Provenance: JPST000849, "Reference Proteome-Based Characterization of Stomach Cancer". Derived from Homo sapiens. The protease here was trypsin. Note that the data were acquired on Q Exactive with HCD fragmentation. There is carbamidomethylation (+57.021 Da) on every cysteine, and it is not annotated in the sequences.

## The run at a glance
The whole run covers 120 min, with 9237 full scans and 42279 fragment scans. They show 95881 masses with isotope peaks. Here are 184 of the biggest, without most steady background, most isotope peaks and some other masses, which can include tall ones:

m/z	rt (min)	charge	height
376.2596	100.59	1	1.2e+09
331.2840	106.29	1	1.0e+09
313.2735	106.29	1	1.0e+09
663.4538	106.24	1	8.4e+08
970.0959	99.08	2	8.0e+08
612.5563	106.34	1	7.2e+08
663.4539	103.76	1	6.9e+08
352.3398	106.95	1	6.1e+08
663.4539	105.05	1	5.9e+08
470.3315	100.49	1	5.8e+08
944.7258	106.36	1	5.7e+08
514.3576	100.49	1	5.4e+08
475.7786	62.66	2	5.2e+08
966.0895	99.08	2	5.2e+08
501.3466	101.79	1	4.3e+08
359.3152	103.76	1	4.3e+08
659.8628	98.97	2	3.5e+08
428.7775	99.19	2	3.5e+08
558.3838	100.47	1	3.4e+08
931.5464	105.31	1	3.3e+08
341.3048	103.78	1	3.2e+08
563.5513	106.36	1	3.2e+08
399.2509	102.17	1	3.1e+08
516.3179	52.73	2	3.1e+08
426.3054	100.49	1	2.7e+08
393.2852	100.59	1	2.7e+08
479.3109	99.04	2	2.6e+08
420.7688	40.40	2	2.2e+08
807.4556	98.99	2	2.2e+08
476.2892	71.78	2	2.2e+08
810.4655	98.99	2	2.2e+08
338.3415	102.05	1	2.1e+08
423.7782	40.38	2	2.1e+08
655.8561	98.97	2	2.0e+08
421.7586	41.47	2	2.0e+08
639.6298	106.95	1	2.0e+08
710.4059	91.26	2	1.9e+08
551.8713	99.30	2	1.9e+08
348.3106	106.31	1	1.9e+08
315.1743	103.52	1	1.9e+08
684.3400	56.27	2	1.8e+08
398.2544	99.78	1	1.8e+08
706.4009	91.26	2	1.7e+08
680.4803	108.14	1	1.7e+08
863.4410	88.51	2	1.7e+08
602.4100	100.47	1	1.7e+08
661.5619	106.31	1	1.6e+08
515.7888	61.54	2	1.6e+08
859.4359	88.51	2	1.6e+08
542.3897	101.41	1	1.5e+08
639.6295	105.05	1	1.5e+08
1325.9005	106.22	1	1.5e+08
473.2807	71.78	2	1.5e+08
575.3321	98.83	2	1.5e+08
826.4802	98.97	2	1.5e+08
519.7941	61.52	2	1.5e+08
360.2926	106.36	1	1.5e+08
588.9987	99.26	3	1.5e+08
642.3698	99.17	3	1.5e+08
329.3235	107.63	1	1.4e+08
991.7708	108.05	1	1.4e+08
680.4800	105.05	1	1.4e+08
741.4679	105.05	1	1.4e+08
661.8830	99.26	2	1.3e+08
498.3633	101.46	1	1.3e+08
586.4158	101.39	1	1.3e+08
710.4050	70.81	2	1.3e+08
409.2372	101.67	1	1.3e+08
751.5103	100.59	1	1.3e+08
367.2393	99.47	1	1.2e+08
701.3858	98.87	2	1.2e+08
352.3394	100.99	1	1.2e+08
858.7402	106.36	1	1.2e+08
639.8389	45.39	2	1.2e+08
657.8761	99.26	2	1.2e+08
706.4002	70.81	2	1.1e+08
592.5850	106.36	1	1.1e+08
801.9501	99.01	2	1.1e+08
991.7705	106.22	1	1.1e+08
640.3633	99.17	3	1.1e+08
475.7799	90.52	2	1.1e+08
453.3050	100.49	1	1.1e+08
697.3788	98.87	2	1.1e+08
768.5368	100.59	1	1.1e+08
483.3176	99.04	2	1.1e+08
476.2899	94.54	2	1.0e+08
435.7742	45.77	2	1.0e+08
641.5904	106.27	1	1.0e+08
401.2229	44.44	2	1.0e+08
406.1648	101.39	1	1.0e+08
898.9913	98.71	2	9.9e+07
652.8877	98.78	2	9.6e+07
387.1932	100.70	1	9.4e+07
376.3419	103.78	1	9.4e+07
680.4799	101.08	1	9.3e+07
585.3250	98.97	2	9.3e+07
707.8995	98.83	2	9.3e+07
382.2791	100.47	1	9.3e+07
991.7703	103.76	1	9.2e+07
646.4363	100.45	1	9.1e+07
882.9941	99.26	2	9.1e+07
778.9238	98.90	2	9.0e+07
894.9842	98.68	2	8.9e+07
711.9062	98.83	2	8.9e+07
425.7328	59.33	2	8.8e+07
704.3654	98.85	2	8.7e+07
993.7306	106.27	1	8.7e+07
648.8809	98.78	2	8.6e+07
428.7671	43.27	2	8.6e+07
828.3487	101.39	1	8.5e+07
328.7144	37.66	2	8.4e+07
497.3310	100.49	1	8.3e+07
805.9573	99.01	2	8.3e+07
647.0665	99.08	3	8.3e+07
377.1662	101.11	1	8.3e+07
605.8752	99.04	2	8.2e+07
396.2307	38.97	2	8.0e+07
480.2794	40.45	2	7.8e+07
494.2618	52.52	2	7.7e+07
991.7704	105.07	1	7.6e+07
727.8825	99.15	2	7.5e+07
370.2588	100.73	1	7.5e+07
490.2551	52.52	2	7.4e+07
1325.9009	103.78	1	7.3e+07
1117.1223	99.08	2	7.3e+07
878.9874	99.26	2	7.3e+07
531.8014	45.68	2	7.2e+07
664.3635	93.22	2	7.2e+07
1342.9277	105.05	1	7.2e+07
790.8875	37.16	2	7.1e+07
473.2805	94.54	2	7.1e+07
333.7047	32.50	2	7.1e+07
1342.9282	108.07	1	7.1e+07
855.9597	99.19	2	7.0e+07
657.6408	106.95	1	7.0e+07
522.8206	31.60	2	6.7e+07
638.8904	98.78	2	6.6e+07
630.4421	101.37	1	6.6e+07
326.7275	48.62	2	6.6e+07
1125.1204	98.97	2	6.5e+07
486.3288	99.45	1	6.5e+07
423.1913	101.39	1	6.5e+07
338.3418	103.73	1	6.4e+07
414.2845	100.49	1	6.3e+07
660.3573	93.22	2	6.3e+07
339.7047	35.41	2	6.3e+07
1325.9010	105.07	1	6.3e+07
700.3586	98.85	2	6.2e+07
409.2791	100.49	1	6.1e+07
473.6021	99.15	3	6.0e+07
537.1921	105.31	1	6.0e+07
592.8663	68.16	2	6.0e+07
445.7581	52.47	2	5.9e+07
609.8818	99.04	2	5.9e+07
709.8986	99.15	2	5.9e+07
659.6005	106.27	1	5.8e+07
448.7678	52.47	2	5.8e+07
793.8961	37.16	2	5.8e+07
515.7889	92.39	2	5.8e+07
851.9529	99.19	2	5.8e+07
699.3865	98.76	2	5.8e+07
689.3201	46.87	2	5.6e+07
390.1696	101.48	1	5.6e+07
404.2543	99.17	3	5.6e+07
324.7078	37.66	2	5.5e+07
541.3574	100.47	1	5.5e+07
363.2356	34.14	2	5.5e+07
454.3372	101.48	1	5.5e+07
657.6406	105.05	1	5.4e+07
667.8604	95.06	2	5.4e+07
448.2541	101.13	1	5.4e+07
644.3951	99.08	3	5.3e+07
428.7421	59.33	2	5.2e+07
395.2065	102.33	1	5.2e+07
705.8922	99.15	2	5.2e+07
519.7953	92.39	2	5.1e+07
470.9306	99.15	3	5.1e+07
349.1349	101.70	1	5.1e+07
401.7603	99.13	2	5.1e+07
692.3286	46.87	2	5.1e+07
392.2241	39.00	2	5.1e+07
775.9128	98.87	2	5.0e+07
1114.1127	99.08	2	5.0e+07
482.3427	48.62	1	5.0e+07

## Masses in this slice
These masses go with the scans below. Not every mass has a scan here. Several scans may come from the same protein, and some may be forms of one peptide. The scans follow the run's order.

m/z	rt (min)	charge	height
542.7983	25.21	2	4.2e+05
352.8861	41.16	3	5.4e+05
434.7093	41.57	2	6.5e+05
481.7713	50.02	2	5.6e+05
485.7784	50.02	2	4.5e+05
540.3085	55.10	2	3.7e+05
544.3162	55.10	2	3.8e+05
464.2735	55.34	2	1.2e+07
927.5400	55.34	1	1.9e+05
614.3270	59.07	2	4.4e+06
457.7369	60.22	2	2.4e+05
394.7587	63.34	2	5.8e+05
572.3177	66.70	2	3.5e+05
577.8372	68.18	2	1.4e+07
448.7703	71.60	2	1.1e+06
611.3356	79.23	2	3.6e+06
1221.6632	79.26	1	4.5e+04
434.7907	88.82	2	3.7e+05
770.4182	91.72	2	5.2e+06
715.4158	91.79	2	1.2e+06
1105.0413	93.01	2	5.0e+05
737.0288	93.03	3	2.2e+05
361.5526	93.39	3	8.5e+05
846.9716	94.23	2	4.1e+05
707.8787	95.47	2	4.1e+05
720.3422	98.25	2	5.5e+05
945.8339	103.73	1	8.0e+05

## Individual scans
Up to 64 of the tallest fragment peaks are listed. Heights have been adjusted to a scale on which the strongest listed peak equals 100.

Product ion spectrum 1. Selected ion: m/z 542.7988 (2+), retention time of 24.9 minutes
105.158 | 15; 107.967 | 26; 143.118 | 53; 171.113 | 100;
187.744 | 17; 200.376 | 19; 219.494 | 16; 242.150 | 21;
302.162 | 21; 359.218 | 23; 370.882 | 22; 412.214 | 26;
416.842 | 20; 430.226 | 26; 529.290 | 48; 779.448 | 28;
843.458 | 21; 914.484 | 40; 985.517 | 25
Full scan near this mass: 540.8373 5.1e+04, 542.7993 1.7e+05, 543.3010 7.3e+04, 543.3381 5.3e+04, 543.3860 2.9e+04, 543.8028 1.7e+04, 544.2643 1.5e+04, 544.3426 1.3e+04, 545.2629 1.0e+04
Possible identities:
1. VAASNIVQM(+15.99)K(+8.01) (confidence 0.99)
Labelled peaks: {"143.118": "a2", "171.113": "b2", "242.150": "b3", "302.162": "y2", "430.226": "y3", "529.290": "y4", "779.448": "y7-CH4SO", "843.458": "y7", "914.484": "y8", "985.517": "y9"}

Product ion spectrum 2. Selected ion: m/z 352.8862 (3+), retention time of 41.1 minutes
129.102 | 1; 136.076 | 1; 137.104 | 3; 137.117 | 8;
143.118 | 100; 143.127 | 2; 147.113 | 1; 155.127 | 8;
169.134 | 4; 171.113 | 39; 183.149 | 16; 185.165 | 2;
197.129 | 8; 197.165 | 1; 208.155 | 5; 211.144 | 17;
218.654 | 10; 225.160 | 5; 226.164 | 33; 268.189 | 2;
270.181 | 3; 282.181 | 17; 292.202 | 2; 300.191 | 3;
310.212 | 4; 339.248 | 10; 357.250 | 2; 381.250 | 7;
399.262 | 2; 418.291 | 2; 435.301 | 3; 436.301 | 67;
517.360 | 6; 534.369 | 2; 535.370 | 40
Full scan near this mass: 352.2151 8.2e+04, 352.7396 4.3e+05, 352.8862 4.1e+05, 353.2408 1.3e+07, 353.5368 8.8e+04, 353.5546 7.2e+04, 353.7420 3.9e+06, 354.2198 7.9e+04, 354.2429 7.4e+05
Possible identities: no peptide assigned

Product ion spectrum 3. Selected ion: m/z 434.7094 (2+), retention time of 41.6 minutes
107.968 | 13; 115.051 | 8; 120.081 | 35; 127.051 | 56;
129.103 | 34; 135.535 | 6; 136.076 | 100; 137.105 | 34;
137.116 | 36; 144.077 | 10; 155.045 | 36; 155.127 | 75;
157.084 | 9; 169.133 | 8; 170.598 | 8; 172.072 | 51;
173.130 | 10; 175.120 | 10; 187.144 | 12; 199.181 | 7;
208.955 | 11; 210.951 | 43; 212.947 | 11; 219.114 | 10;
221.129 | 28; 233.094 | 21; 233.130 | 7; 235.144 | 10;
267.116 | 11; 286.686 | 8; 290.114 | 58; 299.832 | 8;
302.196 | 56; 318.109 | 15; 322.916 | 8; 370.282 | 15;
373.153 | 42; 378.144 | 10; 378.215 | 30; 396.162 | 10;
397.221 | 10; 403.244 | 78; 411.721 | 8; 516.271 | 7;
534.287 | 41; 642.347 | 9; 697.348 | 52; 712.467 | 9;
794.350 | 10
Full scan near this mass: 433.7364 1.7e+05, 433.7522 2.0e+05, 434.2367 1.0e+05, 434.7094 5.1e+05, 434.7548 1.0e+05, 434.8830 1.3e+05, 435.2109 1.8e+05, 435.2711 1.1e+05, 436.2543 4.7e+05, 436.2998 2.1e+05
Possible identities:
1. GNYMTFK(+8.01) (confidence 0.99)
Labelled peaks: {"120.081": "F immonium", "136.076": "Y immonium", "137.116": "y1-H2O", "144.077": "a2", "155.045": "b2-NH3", "155.127": "y1", "172.072": "b2", "233.094": "int(MT)", "302.196": "y2", "318.109": "b3-NH3", "396.162": "int(YMT)", "403.244": "y3", "516.271": "y4-H2O", "534.287": "y4", "697.348": "y5"}

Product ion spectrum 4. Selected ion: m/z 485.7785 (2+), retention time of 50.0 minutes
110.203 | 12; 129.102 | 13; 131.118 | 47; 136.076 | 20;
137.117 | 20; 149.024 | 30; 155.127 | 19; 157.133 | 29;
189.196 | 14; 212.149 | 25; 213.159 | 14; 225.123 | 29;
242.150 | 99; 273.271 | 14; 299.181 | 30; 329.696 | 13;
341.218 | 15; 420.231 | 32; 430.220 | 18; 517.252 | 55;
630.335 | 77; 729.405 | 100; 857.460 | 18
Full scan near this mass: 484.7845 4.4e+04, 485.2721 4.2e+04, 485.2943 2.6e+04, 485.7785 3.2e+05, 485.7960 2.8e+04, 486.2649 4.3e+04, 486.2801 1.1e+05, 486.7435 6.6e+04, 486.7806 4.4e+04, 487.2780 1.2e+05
Possible identities:
1. IQVLSMSGK(+8.01) (confidence 0.99)
Labelled peaks: {"137.117": "y1-H2O", "155.127": "y1", "212.149": "y2", "213.159": "int(VL)", "225.123": "b2-NH3", "242.150": "b2", "299.181": "y3", "341.218": "b3", "420.231": "y8-H2O 2+", "430.220": "y4", "517.252": "y5", "630.335": "y6", "729.405": "y7", "857.460": "y8"}

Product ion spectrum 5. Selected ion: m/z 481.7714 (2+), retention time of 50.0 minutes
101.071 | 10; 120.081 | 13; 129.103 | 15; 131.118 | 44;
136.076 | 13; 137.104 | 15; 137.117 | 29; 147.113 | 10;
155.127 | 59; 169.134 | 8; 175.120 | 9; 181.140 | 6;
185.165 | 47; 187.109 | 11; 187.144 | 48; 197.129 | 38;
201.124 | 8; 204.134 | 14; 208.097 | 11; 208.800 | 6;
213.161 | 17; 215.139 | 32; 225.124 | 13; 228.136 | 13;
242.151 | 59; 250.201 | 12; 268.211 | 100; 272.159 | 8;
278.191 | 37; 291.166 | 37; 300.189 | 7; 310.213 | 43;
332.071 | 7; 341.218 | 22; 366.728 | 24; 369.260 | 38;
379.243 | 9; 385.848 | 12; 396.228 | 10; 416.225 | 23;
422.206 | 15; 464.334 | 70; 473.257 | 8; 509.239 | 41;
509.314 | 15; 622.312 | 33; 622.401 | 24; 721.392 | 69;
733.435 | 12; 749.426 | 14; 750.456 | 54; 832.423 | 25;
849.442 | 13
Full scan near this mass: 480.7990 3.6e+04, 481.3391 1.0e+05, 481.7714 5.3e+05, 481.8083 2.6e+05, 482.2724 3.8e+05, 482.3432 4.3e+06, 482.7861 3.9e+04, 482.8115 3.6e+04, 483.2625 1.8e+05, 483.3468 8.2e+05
Compared with scan 4, this peptide measures about 8.01 Da lighter. The peaks in common include that scan's b2 and b3. Moved by the same mass: scan 4's y1 to 147.113, y2 to 204.134, y3 to 291.166, y4 to 422.206, y5 to 509.239.
Possible identities:
1. IQVLSMSGK (confidence 0.99)
Labelled peaks: {"101.071": "Q immonium", "129.103": "y1-H2O", "147.113": "y1", "187.109": "y2-NH3", "204.134": "y2", "225.124": "b2-NH3", "242.151": "b2", "291.166": "y3", "300.189": "int(VLS)", "341.218": "b3", "416.225": "y8-H2O 2+", "422.206": "y4", "473.257": "parent-NH3 2+", "509.239": "y5", "721.392": "y7", "832.423": "y8-NH3", "849.442": "y8"}

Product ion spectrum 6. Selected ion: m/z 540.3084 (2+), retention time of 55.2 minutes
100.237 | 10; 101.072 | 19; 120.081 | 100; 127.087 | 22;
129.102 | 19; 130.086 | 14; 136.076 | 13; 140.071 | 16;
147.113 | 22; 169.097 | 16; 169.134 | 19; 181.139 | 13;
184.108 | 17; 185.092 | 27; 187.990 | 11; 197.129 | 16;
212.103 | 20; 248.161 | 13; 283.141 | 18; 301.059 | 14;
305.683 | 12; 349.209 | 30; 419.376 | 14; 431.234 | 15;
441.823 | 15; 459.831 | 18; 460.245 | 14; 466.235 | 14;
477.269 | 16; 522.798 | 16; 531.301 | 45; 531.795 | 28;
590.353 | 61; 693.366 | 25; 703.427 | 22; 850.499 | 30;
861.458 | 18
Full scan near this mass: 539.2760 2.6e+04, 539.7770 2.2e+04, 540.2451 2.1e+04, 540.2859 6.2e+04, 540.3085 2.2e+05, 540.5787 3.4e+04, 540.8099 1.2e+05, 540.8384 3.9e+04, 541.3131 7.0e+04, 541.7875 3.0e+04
Possible identities:
1. QTFLLQTTK (confidence 0.99)
Labelled peaks: {"101.072": "a1", "120.081": "F immonium", "129.102": "y1-H2O", "130.086": "y1-NH3", "147.113": "y1", "212.103": "b2-H2O", "248.161": "y2", "349.209": "y3", "460.245": "y4-NH3", "477.269": "y4", "531.301": "parent-H2O 2+", "531.795": "parent-NH3 2+", "590.353": "y5", "703.427": "y6", "850.499": "y7"}

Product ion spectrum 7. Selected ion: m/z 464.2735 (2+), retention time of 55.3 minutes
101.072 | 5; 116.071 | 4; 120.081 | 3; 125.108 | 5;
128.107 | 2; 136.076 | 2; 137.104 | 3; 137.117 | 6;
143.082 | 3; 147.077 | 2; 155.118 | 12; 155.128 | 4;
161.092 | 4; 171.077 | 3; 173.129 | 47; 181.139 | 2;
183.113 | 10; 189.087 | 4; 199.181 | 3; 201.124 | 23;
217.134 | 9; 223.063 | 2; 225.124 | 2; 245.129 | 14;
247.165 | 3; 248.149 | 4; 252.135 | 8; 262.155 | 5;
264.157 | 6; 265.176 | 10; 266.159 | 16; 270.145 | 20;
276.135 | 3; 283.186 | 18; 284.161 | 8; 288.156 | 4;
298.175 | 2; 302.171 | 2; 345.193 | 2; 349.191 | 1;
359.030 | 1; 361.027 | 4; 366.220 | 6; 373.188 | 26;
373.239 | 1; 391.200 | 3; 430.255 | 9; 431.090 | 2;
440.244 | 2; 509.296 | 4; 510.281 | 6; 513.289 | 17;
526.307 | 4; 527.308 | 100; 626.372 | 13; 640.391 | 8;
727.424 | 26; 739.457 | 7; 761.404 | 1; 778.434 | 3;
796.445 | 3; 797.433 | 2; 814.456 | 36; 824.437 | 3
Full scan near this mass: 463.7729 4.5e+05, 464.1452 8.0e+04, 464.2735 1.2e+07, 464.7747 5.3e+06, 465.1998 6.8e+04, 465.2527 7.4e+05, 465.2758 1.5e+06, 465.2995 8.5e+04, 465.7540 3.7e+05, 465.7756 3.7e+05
Possible identities:
1. LSSLPFQK(+8.01) (confidence 0.99)
Labelled peaks: {"101.072": "Q immonium", "120.081": "F immonium", "137.117": "y1-H2O", "155.128": "y1", "173.129": "a2", "183.113": "b2-H2O", "201.124": "b2", "217.134": "int(PF-CO)", "245.129": "int(PF)", "264.157": "y4 2+", "265.176": "y2-H2O", "266.159": "y2-NH3", "270.145": "b3-H2O", "276.135": "int(FQ)", "283.186": "y2", "288.156": "b3", "298.175": "int(SLP)", "373.188": "int(PFQ)", "430.255": "y3", "509.296": "y4-H2O", "510.281": "y4-NH3", "527.308": "y4", "640.391": "y5", "727.424": "y6", "796.445": "y7-H2O", "797.433": "y7-NH3", "814.456": "y7"}

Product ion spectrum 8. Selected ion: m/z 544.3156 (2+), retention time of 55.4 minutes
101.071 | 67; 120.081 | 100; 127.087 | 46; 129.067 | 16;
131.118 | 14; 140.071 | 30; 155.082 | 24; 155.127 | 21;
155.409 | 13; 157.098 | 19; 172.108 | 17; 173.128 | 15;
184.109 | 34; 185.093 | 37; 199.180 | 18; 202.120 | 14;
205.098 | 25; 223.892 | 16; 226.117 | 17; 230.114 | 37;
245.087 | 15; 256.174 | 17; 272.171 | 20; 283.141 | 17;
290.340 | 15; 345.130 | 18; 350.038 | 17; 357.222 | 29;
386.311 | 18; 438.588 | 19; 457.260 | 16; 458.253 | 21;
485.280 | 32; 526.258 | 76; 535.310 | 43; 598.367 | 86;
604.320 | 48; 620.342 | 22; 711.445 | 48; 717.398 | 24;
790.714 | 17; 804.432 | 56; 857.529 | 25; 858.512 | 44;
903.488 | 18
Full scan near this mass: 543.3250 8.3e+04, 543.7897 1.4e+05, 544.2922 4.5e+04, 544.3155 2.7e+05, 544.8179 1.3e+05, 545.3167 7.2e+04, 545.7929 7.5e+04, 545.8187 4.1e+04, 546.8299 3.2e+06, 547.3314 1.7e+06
Compared with scan 6, the neutral mass is about 8.01 Da heavier. Shifted by that mass: scan 6's y1 to 155.127, y2 to 256.174, y3 to 357.222, y4 to 485.280, y5 to 598.367.
Possible identities:
1. QTFLLQTTK(+8.01) (confidence 0.99)
Labelled peaks: {"101.071": "a1", "120.081": "F immonium", "155.127": "y1", "202.120": "a2", "230.114": "b2", "256.174": "y2", "357.222": "y3", "485.280": "y4", "535.310": "parent-H2O 2+", "598.367": "y5", "711.445": "y6", "858.512": "y7"}

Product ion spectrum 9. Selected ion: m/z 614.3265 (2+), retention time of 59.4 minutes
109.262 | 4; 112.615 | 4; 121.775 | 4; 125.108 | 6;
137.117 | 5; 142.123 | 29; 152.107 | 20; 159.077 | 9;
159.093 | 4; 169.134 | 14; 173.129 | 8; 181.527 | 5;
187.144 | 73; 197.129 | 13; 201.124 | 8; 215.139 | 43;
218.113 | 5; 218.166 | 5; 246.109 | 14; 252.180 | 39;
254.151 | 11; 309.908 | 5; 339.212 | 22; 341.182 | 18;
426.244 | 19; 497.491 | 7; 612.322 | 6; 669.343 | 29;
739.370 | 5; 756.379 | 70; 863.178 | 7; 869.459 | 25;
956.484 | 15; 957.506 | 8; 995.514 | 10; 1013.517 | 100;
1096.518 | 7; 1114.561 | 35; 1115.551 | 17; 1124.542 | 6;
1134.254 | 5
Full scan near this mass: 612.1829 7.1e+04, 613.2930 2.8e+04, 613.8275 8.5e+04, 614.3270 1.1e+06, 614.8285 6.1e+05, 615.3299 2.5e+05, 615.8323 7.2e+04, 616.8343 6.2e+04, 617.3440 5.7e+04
Possible identities:
1. LTGSLSGWSSPK(+8.01) (confidence 0.99)
Labelled peaks: {"137.117": "y1-H2O", "159.077": "int(TG)", "159.093": "W immonium", "173.129": "int(SL-CO)", "187.144": "a2", "197.129": "b2-H2O", "201.124": "int(SL)", "215.139": "b2", "246.109": "int(TGS)", "252.180": "y2", "254.151": "b3-H2O", "339.212": "y3", "341.182": "b4-H2O", "426.244": "y4", "612.322": "y5", "669.343": "y6", "756.379": "y7", "869.459": "y8", "956.484": "y9", "995.514": "y10-H2O", "1013.517": "y10", "1114.561": "y11"}

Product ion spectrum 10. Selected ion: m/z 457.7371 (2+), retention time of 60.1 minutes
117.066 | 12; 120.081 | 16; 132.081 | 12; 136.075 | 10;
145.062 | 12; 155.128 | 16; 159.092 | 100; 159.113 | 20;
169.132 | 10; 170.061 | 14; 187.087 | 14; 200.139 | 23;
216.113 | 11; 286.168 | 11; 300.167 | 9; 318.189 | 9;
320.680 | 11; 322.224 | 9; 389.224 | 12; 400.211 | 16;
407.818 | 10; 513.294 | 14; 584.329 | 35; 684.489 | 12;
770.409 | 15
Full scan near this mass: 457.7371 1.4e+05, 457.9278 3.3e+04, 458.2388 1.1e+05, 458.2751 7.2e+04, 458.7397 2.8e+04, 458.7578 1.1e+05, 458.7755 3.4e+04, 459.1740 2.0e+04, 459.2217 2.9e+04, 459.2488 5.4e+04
Possible identities:
1. SGWALNMK(+8.01) (confidence 0.99)
Labelled peaks: {"117.066": "a2", "145.062": "b2", "155.128": "y1", "159.092": "W immonium", "286.168": "y2", "400.211": "y3", "513.294": "y4", "584.329": "y5", "770.409": "y6"}

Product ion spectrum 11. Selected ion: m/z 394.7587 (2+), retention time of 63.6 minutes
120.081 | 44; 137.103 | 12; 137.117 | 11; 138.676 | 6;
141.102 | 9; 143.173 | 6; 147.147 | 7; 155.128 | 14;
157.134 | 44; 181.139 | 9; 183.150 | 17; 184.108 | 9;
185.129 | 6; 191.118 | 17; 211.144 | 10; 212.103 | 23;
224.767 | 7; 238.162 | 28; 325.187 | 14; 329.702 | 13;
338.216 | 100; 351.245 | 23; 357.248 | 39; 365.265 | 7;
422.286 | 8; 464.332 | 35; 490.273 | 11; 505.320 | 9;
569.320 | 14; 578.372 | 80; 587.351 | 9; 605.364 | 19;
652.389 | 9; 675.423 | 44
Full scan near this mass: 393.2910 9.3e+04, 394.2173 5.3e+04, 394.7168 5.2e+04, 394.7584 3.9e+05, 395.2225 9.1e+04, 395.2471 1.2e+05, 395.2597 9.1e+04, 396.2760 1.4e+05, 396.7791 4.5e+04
Possible identities:
1. LPNLLGR(+6.02) (confidence 0.99)
Labelled peaks: {"181.139": "y1", "183.150": "a2", "184.108": "int(PN-CO)", "211.144": "b2", "212.103": "int(PN)", "238.162": "y2", "325.187": "b3", "329.702": "y6-NH3 2+", "338.216": "y6 2+", "351.245": "y3", "464.332": "y4", "578.372": "y5", "675.423": "y6"}

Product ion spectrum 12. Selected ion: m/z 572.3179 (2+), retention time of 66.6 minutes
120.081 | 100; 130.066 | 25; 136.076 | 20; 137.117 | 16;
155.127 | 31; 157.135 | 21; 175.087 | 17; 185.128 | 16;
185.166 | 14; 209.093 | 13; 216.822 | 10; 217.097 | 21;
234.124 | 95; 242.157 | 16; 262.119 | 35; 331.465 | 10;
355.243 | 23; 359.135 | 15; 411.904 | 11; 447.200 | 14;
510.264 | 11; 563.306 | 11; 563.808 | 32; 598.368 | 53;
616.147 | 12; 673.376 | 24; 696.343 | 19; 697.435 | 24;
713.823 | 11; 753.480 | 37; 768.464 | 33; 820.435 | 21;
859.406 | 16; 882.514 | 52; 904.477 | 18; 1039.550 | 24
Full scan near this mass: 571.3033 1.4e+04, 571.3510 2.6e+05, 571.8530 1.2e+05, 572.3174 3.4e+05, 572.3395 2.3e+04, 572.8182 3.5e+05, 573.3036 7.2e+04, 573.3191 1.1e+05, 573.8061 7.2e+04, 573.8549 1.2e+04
Possible identities:
1. NFNAVGSVLSK(+8.01) (confidence 0.99)
Labelled peaks: {"120.081": "F immonium", "137.117": "y1-H2O", "155.127": "y1", "234.124": "a2", "242.157": "y2", "262.119": "b2", "355.243": "y3", "359.135": "b3-NH3", "447.200": "b4", "563.306": "parent-H2O 2+", "563.808": "parent-NH3 2+", "598.368": "y6", "697.435": "y7", "768.464": "y8", "882.514": "y9"}

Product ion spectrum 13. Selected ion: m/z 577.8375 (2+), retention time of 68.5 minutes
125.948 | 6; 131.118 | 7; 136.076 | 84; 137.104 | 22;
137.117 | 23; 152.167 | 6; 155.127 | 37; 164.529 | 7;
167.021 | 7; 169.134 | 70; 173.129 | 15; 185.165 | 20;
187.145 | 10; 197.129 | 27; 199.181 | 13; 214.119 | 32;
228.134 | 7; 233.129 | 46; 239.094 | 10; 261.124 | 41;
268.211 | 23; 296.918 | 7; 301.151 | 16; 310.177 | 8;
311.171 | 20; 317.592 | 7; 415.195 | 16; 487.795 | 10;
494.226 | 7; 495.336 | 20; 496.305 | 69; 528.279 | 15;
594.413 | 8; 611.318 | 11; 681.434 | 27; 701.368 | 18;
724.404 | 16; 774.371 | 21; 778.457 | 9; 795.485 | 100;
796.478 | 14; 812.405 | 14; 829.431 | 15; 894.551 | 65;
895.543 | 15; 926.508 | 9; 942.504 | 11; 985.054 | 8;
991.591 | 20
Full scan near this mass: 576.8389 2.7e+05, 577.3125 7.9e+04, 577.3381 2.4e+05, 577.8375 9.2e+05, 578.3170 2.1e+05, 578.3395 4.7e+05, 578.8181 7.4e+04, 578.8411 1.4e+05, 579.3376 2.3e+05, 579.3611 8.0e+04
Possible identities:
1. YPVNSVNILK(+8.01) (confidence 0.99)
Labelled peaks: {"136.076": "Y immonium", "137.117": "y1-H2O", "155.127": "y1", "169.134": "int(PV-CO)", "197.129": "int(PV)", "214.119": "int(VN)", "228.134": "int(NI)", "233.129": "a2", "261.124": "b2", "268.211": "y2", "301.151": "int(VNS)", "311.171": "int(PVN)", "415.195": "int(NSVN)", "487.795": "y9-NH3 2+", "495.336": "y4", "496.305": "y9 2+", "594.413": "y5", "611.318": "int(PVNSVN)", "681.434": "y6", "774.371": "b7", "778.457": "y7-NH3", "795.485": "y7", "894.551": "y8", "991.591": "y9"}

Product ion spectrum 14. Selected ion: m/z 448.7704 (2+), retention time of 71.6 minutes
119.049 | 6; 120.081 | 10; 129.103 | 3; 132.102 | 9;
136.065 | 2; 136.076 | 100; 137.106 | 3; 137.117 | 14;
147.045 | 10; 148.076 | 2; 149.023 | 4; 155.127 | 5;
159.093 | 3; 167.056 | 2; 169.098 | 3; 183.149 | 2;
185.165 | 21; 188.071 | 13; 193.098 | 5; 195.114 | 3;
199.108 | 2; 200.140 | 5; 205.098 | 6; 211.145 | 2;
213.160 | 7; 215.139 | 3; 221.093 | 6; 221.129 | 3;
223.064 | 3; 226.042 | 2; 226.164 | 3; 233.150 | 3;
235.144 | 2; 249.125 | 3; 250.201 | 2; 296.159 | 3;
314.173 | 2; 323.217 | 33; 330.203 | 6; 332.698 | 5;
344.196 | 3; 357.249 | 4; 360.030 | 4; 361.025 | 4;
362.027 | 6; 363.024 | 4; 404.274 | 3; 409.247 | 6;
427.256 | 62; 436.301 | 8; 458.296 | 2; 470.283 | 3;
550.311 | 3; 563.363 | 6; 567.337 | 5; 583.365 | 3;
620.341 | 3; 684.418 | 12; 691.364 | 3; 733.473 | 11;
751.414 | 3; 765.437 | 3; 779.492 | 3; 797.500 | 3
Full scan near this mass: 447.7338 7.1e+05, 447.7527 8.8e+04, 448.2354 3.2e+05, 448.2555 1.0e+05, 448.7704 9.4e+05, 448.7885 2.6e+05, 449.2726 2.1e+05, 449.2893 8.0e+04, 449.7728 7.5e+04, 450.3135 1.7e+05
Possible identities:
1. YGLK(+8.01)PPTL (confidence 0.99)
Labelled peaks: {"132.102": "y1", "136.076": "Y immonium", "193.098": "a2", "195.114": "int(PP)", "199.108": "int(PT)", "215.139": "y2-H2O", "221.093": "b2", "233.150": "y2", "250.201": "int(LK(+8.01))", "296.159": "int(PPT)", "330.203": "y3", "332.698": "b6 2+", "404.274": "int(GLK(+8.01)P)", "409.247": "y4-H2O", "427.256": "y4", "470.283": "b4", "550.311": "b5-NH3", "563.363": "y5", "567.337": "b5", "733.473": "y7", "765.437": "b7"}

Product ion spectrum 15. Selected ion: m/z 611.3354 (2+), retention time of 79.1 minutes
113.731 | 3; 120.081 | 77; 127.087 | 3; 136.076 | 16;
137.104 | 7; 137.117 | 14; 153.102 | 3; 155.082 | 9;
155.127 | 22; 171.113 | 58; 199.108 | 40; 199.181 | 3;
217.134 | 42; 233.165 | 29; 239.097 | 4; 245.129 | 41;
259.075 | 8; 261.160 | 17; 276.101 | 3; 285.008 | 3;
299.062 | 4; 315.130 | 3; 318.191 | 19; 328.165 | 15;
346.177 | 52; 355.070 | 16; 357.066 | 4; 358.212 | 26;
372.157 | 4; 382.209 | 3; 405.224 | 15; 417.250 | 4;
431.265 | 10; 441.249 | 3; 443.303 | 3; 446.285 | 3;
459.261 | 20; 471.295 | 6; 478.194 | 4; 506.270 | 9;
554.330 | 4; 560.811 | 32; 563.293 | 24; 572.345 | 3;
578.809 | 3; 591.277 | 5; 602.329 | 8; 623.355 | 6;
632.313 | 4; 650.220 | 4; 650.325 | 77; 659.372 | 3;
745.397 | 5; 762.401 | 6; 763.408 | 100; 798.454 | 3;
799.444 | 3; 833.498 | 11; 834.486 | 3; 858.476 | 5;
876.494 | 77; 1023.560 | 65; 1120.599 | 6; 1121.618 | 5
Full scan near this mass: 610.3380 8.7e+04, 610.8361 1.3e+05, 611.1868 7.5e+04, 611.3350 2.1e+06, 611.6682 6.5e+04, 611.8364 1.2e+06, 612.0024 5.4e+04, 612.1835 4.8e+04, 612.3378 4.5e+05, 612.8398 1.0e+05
Possible identities:
1. TPFLLSGTSYK(+8.01) (confidence 0.99)
Labelled peaks: {"120.081": "F immonium", "136.076": "Y immonium", "137.117": "y1-H2O", "155.127": "y1", "171.113": "a2", "199.108": "b2", "217.134": "int(PF-CO)", "233.165": "int(FL-CO)", "245.129": "int(PF)", "261.160": "int(FL)", "318.191": "y2", "328.165": "b3-H2O", "346.177": "b3", "358.212": "int(PFL)", "382.209": "y7 2+", "405.224": "y3", "431.265": "a4", "441.249": "b4-H2O", "459.261": "b4", "471.295": "int(PFLL)", "506.270": "y4", "554.330": "b5-H2O", "560.811": "y10 2+", "563.293": "y5", "572.345": "b5", "602.329": "parent-H2O 2+", "632.313": "y6-H2O", "650.325": "y6", "659.372": "b6", "745.397": "y7-H2O", "763.408": "y7", "799.444": "b8-H2O", "858.476": "y8-H2O", "876.494": "y8", "1023.560": "y9"}

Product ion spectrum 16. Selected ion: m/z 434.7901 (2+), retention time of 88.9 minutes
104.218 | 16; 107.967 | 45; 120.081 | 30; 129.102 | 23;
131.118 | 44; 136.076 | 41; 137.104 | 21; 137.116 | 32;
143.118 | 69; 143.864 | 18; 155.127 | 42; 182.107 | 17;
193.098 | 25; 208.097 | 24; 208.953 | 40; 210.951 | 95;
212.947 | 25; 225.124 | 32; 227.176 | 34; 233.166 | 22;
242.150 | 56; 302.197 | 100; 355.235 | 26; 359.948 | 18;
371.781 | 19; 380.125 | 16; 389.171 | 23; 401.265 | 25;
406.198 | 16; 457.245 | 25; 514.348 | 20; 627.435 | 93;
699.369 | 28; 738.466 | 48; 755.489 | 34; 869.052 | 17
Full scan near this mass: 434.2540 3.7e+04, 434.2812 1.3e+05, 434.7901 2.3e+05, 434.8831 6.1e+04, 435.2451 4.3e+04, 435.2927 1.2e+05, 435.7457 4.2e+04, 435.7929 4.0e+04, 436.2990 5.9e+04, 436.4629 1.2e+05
Possible identities:
1. IQLLVFK(+8.01) (confidence 0.99)
Labelled peaks: {"120.081": "F immonium", "137.116": "y1-H2O", "155.127": "y1", "225.124": "b2-NH3", "227.176": "int(LL)", "242.150": "b2", "302.197": "y2", "355.235": "b3", "401.265": "y3", "514.348": "y4", "627.435": "y5", "738.466": "y6-NH3", "755.489": "y6"}

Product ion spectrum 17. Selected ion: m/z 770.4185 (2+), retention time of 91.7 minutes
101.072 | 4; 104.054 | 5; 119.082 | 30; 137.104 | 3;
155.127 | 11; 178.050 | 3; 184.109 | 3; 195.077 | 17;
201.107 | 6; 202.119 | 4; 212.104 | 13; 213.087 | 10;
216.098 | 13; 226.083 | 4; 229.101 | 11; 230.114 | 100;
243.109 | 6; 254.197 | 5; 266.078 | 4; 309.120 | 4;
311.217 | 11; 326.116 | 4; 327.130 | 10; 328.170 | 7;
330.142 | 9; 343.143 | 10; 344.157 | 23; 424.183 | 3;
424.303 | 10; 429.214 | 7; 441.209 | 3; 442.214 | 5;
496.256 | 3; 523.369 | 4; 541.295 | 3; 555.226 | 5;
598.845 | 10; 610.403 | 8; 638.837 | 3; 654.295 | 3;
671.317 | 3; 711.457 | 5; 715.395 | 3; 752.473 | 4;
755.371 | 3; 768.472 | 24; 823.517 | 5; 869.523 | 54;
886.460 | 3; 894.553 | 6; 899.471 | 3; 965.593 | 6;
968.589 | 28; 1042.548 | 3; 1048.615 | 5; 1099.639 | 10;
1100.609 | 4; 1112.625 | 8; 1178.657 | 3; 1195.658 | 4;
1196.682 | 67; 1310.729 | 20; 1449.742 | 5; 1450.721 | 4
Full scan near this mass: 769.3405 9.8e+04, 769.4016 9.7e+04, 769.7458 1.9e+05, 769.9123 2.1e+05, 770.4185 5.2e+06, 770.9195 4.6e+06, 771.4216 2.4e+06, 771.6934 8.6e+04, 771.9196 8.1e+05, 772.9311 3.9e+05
Possible identities:
1. TQNPMVTGTSVLGVK(+8.01) (confidence 0.99)
Labelled peaks: {"101.072": "Q immonium", "104.054": "M immonium", "155.127": "y1", "201.107": "int(PM-CO)", "202.119": "a2", "212.104": "b2-H2O", "213.087": "b2-NH3", "229.101": "int(PM)", "230.114": "b2", "243.109": "int(QN)", "254.197": "y2", "311.217": "y3", "327.130": "b3-NH3", "328.170": "int(PMV)", "343.143": "int(NPM)", "344.157": "b3", "424.183": "b4-NH3", "424.303": "y4", "441.209": "b4", "442.214": "int(NPMV)", "523.369": "y5", "555.226": "b5-NH3", "598.845": "y12 2+", "610.403": "y6", "654.295": "b6-NH3", "671.317": "b6", "711.457": "y7", "768.472": "y8", "869.523": "y9", "968.589": "y10", "1099.639": "y11", "1196.682": "y12", "1310.729": "y13"}

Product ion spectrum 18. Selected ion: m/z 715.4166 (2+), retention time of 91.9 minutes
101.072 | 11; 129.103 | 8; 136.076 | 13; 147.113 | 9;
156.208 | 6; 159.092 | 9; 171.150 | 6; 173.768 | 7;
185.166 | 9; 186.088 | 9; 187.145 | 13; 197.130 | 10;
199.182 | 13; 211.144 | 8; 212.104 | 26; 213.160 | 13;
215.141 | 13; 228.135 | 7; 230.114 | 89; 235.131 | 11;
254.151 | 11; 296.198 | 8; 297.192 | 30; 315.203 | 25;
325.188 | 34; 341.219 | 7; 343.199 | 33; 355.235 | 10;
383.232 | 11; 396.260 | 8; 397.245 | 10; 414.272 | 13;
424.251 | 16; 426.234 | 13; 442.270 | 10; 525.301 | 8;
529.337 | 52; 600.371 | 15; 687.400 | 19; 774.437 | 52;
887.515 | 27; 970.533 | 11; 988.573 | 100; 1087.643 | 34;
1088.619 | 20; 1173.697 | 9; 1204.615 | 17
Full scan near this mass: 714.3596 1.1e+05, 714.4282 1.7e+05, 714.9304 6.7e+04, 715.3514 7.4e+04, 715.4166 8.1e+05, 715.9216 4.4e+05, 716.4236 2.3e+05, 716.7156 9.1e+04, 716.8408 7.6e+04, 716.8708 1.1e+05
Possible identities:
1. AGTLVTLSSAPTAIK (confidence 0.99)
Labelled peaks: {"101.072": "a2", "129.103": "y1-H2O", "147.113": "y1", "185.166": "int(LV-CO)", "187.145": "int(TL-CO)", "197.130": "int(TL-H2O)", "212.104": "b3-H2O", "213.160": "int(LV)", "215.141": "int(TL)", "230.114": "b3", "315.203": "a4", "325.188": "b4-H2O", "343.199": "b4", "383.232": "int(PTAI)", "414.272": "y4-H2O", "424.251": "b5-H2O", "442.270": "b5", "525.301": "b6-H2O", "529.337": "y5", "600.371": "y6", "687.400": "y7", "774.437": "y8", "887.515": "y9", "988.573": "y10", "1087.643": "y11"}

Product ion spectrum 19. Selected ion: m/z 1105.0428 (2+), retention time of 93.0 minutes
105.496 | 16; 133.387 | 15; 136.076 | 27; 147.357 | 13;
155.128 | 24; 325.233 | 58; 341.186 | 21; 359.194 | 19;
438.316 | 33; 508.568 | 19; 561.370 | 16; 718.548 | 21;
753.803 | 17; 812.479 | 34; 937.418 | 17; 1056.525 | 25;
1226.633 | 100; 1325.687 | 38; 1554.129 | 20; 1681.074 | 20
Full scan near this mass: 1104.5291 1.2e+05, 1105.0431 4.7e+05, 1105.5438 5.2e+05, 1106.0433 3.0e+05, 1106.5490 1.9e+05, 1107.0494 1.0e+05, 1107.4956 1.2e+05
Possible identities:
1. LTGSYNTM(+15.99)VGNNEGSMVLGLK(+8.01) (confidence 0.90)
Labelled peaks: {"136.076": "Y immonium", "155.128": "y1", "325.233": "y3", "341.186": "b4-H2O", "359.194": "b4", "438.316": "y4", "812.479": "y8", "1226.633": "y12"}

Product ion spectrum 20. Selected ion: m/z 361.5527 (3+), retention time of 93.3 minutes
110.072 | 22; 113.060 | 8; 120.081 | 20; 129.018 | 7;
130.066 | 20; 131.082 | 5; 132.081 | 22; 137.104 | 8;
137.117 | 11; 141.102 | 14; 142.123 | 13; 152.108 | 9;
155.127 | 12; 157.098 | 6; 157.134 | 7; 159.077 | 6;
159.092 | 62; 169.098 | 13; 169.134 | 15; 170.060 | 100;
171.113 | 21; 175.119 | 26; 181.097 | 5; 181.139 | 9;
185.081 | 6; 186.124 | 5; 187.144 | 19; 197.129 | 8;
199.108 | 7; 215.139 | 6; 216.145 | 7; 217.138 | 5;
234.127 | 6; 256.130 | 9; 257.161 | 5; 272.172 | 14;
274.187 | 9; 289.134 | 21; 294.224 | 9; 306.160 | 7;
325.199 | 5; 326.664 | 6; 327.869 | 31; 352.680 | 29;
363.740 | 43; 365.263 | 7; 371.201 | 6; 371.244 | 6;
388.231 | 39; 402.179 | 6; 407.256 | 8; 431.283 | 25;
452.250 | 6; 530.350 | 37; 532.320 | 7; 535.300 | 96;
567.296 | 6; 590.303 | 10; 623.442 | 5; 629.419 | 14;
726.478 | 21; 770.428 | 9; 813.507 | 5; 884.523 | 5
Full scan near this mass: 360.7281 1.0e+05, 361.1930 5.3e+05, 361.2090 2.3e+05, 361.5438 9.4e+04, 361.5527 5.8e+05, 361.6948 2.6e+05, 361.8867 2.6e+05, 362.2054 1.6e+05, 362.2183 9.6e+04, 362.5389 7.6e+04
Possible identities:
1. TPASPVVHIR(+6.02) (confidence 0.99)
Labelled peaks: {"110.072": "H immonium", "171.113": "a2", "181.097": "b2-H2O", "181.139": "y1", "199.108": "b2", "216.145": "y3 2+", "256.130": "int(PAS)", "294.224": "y2", "327.869": "y9 3+", "363.740": "y6 2+", "407.256": "y7 2+", "431.283": "y3", "452.250": "int(PASPV)", "530.350": "y4", "629.419": "y5", "726.478": "y6", "813.507": "y7"}

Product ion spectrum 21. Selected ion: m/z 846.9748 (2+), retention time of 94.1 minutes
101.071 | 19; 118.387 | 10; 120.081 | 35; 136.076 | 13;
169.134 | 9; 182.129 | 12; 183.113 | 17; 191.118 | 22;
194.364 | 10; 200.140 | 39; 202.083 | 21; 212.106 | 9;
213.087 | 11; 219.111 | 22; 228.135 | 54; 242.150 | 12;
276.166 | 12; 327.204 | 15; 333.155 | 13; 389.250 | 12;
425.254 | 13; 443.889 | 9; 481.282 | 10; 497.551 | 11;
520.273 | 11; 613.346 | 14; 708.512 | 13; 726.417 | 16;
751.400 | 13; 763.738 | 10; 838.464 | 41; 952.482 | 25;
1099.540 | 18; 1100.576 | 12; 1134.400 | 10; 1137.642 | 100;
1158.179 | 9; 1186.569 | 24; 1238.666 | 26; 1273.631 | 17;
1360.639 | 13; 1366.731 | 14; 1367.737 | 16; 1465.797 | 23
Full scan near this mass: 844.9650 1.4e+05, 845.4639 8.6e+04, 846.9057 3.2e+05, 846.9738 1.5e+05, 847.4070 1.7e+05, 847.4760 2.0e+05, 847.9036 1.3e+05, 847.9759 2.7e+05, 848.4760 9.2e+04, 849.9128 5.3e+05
Possible identities:
1. QVVQTPNTVLSTPFR(+6.02) (confidence 0.98)
Labelled peaks: {"101.071": "a1", "120.081": "F immonium", "200.140": "a2", "228.135": "b2", "327.204": "b3", "425.254": "y3", "613.346": "y5", "726.417": "y6", "838.464": "parent-NH3 2+", "1137.642": "y10", "1238.666": "y11", "1366.731": "y12", "1367.737": "y12 isotope", "1465.797": "y13"}

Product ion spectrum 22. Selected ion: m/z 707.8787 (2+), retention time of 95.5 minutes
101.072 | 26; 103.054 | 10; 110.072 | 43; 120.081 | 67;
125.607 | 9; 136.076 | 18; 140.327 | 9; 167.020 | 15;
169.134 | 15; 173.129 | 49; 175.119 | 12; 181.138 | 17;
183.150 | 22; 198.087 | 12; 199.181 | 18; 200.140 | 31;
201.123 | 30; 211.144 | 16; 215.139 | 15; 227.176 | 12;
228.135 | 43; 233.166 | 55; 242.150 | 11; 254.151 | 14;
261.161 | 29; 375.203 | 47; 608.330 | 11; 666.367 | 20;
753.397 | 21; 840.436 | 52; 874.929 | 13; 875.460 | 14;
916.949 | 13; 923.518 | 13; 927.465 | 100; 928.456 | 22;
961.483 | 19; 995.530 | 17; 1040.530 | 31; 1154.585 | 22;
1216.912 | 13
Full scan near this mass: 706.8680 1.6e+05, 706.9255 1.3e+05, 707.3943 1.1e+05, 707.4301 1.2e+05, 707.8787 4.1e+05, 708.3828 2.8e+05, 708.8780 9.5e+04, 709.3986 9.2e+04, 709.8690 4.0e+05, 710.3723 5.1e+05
Possible identities:
1. FLNLSSSPSMAVR(+6.02) (confidence 0.99)
Labelled peaks: {"120.081": "F immonium", "173.129": "int(LS-CO)", "181.138": "y1", "200.140": "int(LN-CO)", "201.123": "int(LS)", "228.135": "int(LN)", "233.166": "a2", "261.161": "b2", "375.203": "b3", "666.367": "y6", "753.397": "y7", "840.436": "y8", "927.465": "y9", "1040.530": "y10", "1154.585": "y11"}

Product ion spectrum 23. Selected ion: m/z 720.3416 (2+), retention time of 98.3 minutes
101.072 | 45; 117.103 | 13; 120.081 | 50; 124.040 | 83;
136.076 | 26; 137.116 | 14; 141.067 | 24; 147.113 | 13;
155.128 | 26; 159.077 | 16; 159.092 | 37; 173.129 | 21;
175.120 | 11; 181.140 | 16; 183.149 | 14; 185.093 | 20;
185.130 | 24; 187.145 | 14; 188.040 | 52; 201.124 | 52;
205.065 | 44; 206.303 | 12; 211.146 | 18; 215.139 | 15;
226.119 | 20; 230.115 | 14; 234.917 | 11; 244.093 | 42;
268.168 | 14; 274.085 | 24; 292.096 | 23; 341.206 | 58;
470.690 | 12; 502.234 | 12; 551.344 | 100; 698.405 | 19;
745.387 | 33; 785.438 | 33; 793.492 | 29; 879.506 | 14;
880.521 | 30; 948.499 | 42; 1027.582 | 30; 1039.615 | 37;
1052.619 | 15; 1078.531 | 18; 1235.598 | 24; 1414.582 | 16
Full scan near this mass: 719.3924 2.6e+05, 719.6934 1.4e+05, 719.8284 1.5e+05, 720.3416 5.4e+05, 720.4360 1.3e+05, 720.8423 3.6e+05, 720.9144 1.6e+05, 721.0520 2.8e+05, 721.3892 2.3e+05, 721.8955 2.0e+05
Possible identities:
1. GM(+15.99)SAEYSFPIWK(+8.01) (confidence 0.99)
Labelled peaks: {"120.081": "F immonium", "136.076": "Y immonium", "137.116": "y1-H2O", "141.067": "b2-CH4SO", "155.128": "y1", "159.092": "W immonium", "205.065": "b2", "274.085": "b3-H2O", "292.096": "b3", "341.206": "y2", "551.344": "y4", "698.405": "y5", "785.438": "y6", "948.499": "y7", "1235.598": "y10"}

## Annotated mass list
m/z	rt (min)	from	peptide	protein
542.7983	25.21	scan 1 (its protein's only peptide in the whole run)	VAASNIVQM(+15.99)K(+8.01)	PSMB2 (rests on one peptide)
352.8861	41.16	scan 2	unlabelled	-
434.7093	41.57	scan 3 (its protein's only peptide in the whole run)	GNYMTFK(+8.01)	ABCF1 (rests on one peptide)
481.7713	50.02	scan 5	IQVLSMSGK	SLC25A15
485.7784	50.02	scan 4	IQVLSMSGK(+8.01)	SLC25A15
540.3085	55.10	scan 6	QTFLLQTTK	MTA2
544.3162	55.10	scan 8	QTFLLQTTK(+8.01)	MTA2
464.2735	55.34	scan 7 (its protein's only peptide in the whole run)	LSSLPFQK(+8.01)	NUTF2 (rests on one peptide)
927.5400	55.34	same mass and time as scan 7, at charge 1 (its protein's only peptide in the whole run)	LSSLPFQK(+8.01)	NUTF2 (rests on one peptide)
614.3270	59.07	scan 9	LTGSLSGWSSPK(+8.01)	ACO2
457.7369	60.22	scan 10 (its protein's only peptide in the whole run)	SGWALNMK(+8.01)	CSK (rests on one peptide)
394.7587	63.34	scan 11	LPNLLGR(+6.02)	SAMM50
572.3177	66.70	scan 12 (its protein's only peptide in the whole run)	NFNAVGSVLSK(+8.01)	VPS33A (rests on one peptide)
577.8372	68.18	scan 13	YPVNSVNILK(+8.01)	TCP1
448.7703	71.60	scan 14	YGLK(+8.01)PPTL	TOMM70
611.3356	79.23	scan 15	TPFLLSGTSYK(+8.01)	HADHB
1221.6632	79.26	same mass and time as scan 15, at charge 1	TPFLLSGTSYK(+8.01)	HADHB
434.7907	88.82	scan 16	IQLLVFK(+8.01)	EIF3L
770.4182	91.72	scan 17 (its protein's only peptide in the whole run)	TQNPMVTGTSVLGVK(+8.01)	PSMB4 (rests on one peptide)
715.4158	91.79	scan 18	AGTLVTLSSAPTAIK	COPB1
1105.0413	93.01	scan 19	LTGSYNTM(+15.99)VGNNEGSMVLGLK(+8.01)	SAMM50
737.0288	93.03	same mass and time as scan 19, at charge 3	LTGSYNTM(+15.99)VGNNEGSMVLGLK(+8.01)	SAMM50
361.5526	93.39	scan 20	TPASPVVHIR(+6.02)	HNRNPL
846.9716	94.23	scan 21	QVVQTPNTVLSTPFR(+6.02)	CDC5L
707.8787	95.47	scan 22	FLNLSSSPSMAVR(+6.02)	MMS19
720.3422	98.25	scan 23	GM(+15.99)SAEYSFPIWK(+8.01)	SAMM50
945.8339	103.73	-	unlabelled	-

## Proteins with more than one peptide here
- Scans 11, 19 and 23: 3 peptides of Sorting and assembly machinery component 50 homolog (SAMM50, Q9Y512). These scans cover residues 128-155 and 210-221 of its 469 residues.